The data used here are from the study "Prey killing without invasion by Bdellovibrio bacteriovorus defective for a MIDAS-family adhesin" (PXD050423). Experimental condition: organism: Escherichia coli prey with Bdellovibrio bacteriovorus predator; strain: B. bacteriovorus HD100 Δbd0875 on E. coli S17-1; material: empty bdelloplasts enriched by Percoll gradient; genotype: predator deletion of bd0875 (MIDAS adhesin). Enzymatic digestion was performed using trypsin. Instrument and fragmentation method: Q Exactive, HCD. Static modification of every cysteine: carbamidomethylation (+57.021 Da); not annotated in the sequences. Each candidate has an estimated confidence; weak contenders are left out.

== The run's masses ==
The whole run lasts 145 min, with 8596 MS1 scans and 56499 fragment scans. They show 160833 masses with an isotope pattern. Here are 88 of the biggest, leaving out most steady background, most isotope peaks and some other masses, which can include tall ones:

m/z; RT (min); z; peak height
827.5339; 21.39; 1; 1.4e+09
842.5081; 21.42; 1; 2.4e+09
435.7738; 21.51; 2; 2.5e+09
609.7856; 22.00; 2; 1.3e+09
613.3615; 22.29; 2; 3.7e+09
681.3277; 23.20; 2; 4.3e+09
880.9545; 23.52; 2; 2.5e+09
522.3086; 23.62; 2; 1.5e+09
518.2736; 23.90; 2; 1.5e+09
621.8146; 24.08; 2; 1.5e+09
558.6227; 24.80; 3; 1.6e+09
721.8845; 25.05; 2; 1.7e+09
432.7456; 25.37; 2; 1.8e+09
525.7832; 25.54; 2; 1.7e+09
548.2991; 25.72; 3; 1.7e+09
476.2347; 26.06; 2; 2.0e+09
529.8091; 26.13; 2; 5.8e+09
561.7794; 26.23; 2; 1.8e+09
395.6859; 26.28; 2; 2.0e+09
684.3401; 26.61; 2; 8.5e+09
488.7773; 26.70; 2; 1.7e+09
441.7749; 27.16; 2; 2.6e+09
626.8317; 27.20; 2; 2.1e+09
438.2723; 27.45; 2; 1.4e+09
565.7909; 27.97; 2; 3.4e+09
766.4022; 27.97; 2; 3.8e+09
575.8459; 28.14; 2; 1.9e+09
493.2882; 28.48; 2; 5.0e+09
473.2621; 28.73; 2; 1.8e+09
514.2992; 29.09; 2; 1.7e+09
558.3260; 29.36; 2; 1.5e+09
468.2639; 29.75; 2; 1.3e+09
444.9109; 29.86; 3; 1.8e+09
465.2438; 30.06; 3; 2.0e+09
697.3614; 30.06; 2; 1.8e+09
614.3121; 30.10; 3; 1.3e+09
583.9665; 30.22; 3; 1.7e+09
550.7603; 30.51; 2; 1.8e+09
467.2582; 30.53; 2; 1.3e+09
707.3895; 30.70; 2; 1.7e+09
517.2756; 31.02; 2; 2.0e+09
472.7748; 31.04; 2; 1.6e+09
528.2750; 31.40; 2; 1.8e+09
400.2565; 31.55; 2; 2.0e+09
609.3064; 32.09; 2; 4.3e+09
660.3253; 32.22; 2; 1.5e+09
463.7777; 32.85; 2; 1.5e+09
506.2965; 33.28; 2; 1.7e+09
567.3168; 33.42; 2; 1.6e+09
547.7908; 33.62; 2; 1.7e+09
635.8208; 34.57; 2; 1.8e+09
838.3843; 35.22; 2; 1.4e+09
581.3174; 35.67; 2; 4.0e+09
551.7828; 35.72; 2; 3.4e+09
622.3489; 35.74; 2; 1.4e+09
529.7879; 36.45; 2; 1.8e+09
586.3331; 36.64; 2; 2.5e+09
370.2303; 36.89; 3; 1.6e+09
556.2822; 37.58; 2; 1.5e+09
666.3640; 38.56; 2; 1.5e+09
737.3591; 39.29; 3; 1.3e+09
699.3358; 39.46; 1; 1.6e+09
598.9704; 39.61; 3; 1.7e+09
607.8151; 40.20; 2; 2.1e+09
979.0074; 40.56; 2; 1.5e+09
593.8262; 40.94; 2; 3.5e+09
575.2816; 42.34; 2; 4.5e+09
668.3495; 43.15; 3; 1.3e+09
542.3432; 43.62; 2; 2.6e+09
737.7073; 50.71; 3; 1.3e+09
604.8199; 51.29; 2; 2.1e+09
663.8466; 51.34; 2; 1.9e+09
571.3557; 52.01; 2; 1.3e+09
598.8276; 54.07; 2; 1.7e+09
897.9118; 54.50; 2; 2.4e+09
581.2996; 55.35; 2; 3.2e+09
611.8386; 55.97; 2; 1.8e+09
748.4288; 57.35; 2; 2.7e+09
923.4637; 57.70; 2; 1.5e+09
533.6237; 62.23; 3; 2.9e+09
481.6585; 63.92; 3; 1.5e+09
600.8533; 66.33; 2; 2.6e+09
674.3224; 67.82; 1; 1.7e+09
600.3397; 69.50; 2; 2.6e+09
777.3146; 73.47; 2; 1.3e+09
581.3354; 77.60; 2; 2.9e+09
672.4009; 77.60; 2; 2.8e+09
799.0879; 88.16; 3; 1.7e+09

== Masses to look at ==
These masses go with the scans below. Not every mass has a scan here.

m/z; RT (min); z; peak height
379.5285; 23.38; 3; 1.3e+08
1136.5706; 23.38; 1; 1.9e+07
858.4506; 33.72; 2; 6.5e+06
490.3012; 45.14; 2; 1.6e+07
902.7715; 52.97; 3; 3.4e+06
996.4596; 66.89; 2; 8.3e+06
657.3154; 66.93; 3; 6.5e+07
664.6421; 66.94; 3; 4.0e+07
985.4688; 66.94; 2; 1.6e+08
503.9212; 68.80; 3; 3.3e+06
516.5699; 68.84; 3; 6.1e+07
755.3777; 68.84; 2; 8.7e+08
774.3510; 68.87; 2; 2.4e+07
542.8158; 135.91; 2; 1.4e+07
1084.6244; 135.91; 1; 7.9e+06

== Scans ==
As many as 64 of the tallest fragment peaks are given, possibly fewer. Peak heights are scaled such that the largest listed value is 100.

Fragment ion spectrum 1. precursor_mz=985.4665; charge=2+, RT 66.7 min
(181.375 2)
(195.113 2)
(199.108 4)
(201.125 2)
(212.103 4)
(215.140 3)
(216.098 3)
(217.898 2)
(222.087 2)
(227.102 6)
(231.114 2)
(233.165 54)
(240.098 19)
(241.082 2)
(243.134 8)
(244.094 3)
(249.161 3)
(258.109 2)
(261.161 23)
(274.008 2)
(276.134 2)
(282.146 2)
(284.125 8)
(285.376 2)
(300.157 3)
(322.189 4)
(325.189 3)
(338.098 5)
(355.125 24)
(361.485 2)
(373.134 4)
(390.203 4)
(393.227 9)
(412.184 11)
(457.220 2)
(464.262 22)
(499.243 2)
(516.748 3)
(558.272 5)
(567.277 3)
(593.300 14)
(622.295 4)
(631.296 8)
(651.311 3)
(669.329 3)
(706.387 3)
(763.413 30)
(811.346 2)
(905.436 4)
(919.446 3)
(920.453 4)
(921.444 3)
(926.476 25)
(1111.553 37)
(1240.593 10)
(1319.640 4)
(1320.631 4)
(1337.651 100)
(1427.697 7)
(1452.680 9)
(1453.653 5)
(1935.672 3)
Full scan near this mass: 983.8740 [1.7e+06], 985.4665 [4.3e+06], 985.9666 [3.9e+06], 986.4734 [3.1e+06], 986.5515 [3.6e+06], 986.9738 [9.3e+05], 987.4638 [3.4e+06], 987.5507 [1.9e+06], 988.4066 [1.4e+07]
Putative peptide: FIEQDPEGQYGLEAAFR
Estimated probability: 99%
Runners-up: none close
Annotated peaks:
1337.651: y12
233.165: a2
1111.553: y10
763.413: y7
926.476: y8
355.125: int(EQD-H2O)
261.161: b2
464.262: y4
240.098: int(EQ-H2O)
593.300: y5
412.184: int(PEGQ)
1240.593: y11
1452.680: y13
393.227: y3
243.134: int(IE)
284.125: int(PEG)
227.102: int(PE)
373.134: int(EQD)
322.189: y2
1320.631: y12-NH3
390.203: b3
1319.640: y12-H2O
199.108: int(PE-CO)
706.387: y6
216.098: int(QD-CO)
244.094: int(QD)
669.329: y12++
215.140: int(IE-CO)
300.157: int(GLE)
258.109: int(EQ)
282.146: int(GLE-H2O)

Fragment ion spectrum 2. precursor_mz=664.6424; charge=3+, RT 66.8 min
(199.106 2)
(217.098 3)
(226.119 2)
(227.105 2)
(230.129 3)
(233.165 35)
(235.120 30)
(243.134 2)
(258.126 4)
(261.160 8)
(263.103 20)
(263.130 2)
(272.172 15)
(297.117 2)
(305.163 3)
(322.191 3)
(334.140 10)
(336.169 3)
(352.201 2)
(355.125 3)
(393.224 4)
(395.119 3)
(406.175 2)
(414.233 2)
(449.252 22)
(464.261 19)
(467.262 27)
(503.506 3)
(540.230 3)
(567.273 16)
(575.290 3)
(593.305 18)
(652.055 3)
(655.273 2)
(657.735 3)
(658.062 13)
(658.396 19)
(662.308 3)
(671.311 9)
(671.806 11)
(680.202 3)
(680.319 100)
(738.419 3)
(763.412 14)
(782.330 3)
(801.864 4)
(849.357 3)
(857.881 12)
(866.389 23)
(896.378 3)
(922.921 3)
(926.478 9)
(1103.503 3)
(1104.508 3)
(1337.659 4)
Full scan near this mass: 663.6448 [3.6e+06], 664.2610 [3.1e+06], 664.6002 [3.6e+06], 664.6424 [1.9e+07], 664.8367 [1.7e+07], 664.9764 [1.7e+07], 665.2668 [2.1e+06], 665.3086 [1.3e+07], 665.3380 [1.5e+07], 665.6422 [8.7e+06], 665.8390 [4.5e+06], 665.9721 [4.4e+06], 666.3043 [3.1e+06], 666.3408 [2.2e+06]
Relative to scan 1, the neutral mass is about 21.99 Da heavier. The peaks in common include scan 1's b2, y2, y3, y4, y5, y7, y8 and y12.
Putative peptide: FIEQDPEGQYGLEAAFR, carrying a sodium ion in place of a proton (+21.982 Da) at an undetermined site
Estimated probability: 90%
Runners-up: none close
Annotated peaks:
233.165: a2
866.389: y15++
464.261: y4
593.305: y5
763.412: y7
857.881: y15-NH3++
926.478: y8
261.160: b2
801.864: y14++
393.224: y3
1337.659: y12
922.921: y16++
395.119: int(EQD[Cation:Na])
322.191: y2
305.163: y2-NH3
575.290: y5-H2O
655.273: b5
406.175: int(GQYG)

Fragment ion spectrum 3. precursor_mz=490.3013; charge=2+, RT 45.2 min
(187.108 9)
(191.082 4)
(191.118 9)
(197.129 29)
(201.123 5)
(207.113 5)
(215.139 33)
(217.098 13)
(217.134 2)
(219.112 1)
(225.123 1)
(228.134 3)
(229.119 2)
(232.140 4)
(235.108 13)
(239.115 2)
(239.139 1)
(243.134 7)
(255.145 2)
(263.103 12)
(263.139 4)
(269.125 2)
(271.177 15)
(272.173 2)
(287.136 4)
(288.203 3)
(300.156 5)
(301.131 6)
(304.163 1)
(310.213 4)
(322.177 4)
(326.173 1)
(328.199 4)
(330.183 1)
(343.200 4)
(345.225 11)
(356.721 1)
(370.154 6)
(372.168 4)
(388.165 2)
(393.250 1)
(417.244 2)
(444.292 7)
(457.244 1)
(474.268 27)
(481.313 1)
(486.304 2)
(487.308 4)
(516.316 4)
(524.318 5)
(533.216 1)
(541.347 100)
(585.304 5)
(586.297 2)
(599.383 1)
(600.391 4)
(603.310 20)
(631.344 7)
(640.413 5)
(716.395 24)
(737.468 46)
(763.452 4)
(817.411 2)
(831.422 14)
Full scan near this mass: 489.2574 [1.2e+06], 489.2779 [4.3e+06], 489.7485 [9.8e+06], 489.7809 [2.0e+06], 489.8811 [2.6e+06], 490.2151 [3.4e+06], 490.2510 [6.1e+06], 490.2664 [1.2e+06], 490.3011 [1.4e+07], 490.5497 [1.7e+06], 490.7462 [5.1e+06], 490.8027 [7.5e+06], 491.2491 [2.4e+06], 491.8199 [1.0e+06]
Putative peptide: ELPVPVIGR
Estimated probability: 99%
Runners-up: none close
Annotated peaks:
541.347: y5
737.468: y7
215.139: a2
197.129: int(PV)
271.177: y5++
345.225: y3
444.292: y4
243.134: b2
640.413: y6
524.318: y5-NH3
328.199: y3-NH3
310.213: int(LPV)
232.140: y2
322.177: b3-H2O
225.123: b2-H2O
393.250: int(PVPV)

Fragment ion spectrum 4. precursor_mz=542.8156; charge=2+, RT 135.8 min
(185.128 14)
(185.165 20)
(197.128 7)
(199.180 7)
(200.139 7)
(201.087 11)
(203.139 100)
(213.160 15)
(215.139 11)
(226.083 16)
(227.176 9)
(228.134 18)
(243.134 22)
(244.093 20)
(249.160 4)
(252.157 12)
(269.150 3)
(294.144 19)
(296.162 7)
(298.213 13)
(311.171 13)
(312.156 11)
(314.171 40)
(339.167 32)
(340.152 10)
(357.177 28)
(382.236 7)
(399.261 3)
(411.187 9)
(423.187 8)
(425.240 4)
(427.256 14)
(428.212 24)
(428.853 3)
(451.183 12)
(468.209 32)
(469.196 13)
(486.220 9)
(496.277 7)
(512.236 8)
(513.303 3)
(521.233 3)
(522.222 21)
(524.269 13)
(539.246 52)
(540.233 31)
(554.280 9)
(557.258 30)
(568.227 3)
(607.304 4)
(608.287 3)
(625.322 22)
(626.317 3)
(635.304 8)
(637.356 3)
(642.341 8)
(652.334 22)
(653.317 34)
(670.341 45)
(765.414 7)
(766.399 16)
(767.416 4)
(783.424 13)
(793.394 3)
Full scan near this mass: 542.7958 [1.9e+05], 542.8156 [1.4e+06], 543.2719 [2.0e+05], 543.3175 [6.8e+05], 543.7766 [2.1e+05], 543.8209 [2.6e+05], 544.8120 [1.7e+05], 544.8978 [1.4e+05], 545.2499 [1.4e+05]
Putative peptide: ENLEALLVAL
Estimated probability: 99%
Runners-up: none close
Annotated peaks:
203.139: y2
539.246: b5-H2O
670.341: b6
314.171: int(LEA)
653.317: b6-NH3
339.167: b3-H2O
468.209: b4-H2O
540.233: b5-NH3
557.258: b5
357.177: b3
428.212: int(NLEA)
243.134: int(LE)
652.334: b6-H2O
244.093: b2
185.165: int(LV-CO)
228.134: int(NL)
226.083: b2-H2O
766.399: b7-NH3
213.160: int(LV)
427.256: int(LEAL)
185.128: y2-H2O
469.196: b4-NH3
783.424: b7
298.213: int(ALL)
201.087: int(EA)
215.139: int(LE-CO)
340.152: b3-NH3
486.220: b4
227.176: int(LL)
200.139: int(NL-CO)
199.180: int(LL-CO)
765.414: b7-H2O
296.162: int(LEA-H2O)

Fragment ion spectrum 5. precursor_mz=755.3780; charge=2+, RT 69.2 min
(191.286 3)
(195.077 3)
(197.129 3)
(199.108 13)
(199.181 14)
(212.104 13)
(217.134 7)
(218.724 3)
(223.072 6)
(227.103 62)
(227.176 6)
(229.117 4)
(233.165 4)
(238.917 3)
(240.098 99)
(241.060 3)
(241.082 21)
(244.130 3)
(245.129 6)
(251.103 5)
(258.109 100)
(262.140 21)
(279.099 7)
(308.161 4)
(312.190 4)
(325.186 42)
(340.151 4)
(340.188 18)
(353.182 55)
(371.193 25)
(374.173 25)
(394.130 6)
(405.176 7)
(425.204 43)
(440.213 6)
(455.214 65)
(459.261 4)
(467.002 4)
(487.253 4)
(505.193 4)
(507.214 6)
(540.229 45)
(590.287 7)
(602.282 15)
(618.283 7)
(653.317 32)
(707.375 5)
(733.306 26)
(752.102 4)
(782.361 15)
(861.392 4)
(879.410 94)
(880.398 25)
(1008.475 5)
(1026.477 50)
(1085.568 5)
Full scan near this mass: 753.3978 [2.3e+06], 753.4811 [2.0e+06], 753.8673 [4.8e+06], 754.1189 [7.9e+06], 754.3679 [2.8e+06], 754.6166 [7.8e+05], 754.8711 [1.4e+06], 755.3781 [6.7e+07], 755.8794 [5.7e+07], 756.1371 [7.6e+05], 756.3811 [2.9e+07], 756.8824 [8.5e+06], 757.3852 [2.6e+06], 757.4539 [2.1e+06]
Putative peptide: EQIIFPEIDYDK
Estimated probability: 99%
Runners-up: none close
Annotated peaks:
258.109: b2
240.098: b2-H2O
879.410: y7
455.214: int(PEID)
227.103: int(PE)
353.182: b3-H2O
1026.477: y8
540.229: y4
425.204: y3
653.317: y5
733.306: int(PEIDYD)
374.173: int(FPE)
371.193: b3
241.082: b2-NH3
262.140: y2
340.188: int(PEI)
782.361: y6
199.181: int(II-CO)
199.108: int(PE-CO)
217.134: int(FP-CO)
618.283: int(PEIDY)
279.099: int(DY)
245.129: int(FP)
440.213: y7++
227.176: int(II)
251.103: int(DY-CO)
1008.475: y8-H2O
229.117: int(ID)
861.392: y7-H2O
487.253: int(IFPE)
244.130: y2-H2O

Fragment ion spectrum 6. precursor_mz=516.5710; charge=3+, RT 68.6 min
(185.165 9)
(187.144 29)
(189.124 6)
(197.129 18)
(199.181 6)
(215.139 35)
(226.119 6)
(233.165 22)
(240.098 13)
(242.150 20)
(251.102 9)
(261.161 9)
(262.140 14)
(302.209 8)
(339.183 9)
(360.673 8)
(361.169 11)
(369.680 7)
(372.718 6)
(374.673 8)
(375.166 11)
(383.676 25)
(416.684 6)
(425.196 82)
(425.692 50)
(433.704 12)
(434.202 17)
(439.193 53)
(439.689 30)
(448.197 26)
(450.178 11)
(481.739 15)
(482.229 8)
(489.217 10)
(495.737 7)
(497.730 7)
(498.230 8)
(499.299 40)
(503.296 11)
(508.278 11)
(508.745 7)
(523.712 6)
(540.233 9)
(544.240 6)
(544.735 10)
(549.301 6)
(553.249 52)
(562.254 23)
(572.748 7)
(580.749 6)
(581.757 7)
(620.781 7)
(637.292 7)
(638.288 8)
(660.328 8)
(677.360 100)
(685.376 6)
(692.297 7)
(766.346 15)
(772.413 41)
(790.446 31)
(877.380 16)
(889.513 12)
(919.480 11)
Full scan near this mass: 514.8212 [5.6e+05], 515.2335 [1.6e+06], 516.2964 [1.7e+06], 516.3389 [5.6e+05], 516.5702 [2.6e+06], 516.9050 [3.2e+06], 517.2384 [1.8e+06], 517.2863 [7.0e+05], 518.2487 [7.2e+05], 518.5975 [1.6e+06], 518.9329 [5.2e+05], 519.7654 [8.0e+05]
Putative peptide: unassigned

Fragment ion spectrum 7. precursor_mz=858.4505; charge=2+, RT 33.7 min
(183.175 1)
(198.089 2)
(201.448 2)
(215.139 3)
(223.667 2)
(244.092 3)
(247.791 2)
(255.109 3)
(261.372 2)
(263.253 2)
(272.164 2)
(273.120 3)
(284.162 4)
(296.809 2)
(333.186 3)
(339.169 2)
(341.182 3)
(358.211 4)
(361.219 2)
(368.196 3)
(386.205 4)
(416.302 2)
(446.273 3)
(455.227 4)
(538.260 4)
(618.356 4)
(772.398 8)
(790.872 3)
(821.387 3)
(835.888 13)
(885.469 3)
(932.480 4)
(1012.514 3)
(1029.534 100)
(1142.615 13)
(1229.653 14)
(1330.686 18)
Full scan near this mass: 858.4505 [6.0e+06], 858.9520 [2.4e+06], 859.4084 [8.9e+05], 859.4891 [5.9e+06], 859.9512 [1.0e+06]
Putative peptide: TGGGLTSLPANEATLSAR
Estimated probability: 99%
Runners-up: none close
Annotated peaks:
1029.534: y10
1330.686: y13
1229.653: y12
1142.615: y11
618.356: y6
358.211: a5
932.480: y9
386.205: b5
368.196: b5-H2O
215.139: int(LT)
1012.514: y10-NH3
273.120: b4
255.109: b4-H2O
446.273: y4
333.186: y3
244.092: int(NE)
198.089: b3-H2O

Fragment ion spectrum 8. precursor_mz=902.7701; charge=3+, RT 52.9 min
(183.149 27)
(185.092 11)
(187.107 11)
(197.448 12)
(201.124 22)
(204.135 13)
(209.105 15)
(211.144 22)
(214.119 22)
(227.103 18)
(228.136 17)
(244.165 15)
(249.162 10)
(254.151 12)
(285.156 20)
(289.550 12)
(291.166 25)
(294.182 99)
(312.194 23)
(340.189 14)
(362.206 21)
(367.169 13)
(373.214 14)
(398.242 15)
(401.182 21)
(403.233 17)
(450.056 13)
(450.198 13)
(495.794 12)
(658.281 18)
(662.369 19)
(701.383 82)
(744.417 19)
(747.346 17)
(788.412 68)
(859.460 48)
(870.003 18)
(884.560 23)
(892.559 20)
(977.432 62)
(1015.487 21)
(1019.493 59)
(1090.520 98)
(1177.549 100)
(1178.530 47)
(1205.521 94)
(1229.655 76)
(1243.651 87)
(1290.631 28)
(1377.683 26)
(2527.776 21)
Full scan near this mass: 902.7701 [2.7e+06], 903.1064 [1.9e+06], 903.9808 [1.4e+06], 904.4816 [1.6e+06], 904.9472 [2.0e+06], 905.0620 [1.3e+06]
Putative peptide: DERYPTQSPMPLTVACASPELASGK at M+1
Estimated probability: 99%
Runners-up: none close
Annotated peaks:
294.182: int(PLT-H2O)
1090.520: y11
1205.521: b10
701.383: y7
788.412: y8
977.432: b8
1019.493: y10
859.460: y9
1290.631: y13
291.166: y3
312.194: int(PLT)
362.206: y4
401.182: b3
340.189: int(PEL)
204.135: y2
187.107: y2-NH3

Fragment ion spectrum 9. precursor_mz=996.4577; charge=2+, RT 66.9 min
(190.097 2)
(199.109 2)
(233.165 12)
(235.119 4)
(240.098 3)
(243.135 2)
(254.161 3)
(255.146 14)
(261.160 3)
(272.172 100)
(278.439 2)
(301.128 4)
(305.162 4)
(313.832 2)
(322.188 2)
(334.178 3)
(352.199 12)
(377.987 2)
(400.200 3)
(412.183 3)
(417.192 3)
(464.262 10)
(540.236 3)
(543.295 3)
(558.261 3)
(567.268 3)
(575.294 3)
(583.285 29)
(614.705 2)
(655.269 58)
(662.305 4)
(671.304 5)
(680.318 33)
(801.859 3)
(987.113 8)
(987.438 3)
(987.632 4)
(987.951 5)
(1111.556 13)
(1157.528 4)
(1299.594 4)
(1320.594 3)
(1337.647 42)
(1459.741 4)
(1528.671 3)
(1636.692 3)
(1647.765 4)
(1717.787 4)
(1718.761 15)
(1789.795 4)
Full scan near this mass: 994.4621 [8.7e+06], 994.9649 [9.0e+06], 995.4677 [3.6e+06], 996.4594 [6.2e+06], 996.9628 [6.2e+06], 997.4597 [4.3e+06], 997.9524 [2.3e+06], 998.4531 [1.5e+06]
Putative peptide: FIEQDPEGQYGLEAAFR plus a sodium ion in place of a proton (+21.982 Da), site not determined
Estimated probability: 40%
Runners-up: none close
Annotated peaks:
655.269: b5
1337.647: y12
1111.556: y10
233.165: a2
464.262: y4
987.951: p-NH3++
305.162: y2-NH3
575.294: y5-H2O
540.236: b4
1528.671: b13
987.438: p-H2O++
261.160: b2
412.183: b3
334.178: int(YGL)
322.188: y2

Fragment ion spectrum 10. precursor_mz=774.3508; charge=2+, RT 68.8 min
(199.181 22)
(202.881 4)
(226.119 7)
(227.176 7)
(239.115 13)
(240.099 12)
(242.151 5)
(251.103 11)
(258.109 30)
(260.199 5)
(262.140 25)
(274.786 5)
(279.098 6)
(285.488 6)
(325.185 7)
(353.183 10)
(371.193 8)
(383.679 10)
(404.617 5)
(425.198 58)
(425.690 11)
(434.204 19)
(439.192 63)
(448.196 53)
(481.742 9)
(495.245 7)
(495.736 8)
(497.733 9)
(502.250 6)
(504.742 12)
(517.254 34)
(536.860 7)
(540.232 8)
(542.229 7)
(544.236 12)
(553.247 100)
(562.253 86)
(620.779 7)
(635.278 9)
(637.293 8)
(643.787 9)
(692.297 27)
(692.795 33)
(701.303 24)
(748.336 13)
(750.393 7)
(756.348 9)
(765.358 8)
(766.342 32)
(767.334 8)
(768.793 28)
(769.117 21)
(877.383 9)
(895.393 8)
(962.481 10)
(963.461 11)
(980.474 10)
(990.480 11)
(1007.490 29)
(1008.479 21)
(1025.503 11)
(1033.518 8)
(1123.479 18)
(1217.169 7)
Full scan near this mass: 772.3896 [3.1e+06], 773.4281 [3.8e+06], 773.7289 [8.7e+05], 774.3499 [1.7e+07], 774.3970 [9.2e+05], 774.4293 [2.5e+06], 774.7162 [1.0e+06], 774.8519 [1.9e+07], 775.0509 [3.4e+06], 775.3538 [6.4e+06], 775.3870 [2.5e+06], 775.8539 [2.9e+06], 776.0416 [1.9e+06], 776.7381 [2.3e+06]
Relative to scan 5, this peptide measures about 37.95 Da heavier. Recurring here: scan 5's b2, b3, y2, y3 and y4.
Putative peptide: EQIIFPEIDYDK plus a calcium ion in place of two protons (+37.947 Da), site not determined
Estimated probability: 90%
Runners-up: none close
Annotated peaks:
425.198: y3
258.109: b2
262.140: y2
701.303: y11-NH3++
1008.479: b8
1123.479: b9
240.099: b2-H2O
990.480: b8-H2O
353.183: b3-H2O
980.474: a8
877.383: b7-H2O
637.293: y10-NH3++
895.393: b7
765.358: p-H2O++
540.232: y4
371.193: b3

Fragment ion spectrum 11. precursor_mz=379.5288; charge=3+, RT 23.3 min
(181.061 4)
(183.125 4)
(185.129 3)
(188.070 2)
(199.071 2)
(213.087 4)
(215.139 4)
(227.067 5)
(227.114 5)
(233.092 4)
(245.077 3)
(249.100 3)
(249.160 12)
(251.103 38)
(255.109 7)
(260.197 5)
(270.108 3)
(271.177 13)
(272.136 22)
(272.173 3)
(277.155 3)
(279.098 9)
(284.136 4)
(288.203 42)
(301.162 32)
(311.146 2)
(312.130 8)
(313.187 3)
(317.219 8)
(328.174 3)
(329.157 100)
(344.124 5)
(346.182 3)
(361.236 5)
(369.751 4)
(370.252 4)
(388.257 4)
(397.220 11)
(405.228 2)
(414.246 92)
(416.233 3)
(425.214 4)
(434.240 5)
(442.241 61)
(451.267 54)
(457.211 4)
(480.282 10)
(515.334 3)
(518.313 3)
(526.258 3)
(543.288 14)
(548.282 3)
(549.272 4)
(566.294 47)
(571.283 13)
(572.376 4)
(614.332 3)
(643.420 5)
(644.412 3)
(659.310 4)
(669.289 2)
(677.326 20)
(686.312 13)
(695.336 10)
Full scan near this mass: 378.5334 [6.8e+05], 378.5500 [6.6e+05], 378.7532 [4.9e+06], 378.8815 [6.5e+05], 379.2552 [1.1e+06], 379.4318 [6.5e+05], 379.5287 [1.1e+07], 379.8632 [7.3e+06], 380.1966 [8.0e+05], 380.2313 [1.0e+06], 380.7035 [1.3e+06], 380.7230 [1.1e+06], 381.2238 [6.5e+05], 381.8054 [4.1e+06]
Putative peptide: RDGLEDYIR
Estimated probability: 99%
Runners-up: none close
Annotated peaks:
329.157: b3
414.246: a4
442.241: b4
451.267: y3
566.294: y4
288.203: y2
251.103: int(DY-CO)
301.162: a3
272.136: b2
677.326: y5-H2O
543.288: a5
686.312: b6
271.177: y2-NH3
571.283: b5
249.160: int(YI-CO)
695.336: y5
279.098: int(DY)
312.130: b3-NH3
255.109: b2-NH3
434.240: y3-NH3
227.067: int(ED-H2O)
549.272: y4-NH3
425.214: b4-NH3
548.282: y4-H2O
245.077: int(ED)
277.155: int(YI)
311.146: b3-H2O
669.289: b6-NH3

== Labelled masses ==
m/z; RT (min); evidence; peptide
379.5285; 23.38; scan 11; RDGLEDYIR
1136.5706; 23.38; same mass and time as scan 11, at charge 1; RDGLEDYIR
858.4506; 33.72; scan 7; TGGGLTSLPANEATLSAR
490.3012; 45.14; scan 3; ELPVPVIGR
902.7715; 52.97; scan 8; DERYPTQSPMPLTVACASPELASGK at M+1
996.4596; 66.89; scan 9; FIEQDPEGQYGLEAAFR + a sodium ion in place of a proton (+21.982 Da) (site open) (only a guess)
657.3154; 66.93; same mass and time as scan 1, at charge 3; FIEQDPEGQYGLEAAFR
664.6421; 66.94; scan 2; FIEQDPEGQYGLEAAFR and a sodium ion in place of a proton (+21.982 Da), position not fixed by the fragments
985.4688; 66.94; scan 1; FIEQDPEGQYGLEAAFR
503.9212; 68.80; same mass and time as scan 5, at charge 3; EQIIFPEIDYDK
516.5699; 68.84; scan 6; unlabelled
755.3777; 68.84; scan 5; EQIIFPEIDYDK
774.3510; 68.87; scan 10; EQIIFPEIDYDK + a calcium ion in place of two protons (+37.947 Da) (site open)
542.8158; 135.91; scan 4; ENLEALLVAL
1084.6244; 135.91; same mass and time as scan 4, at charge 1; ENLEALLVAL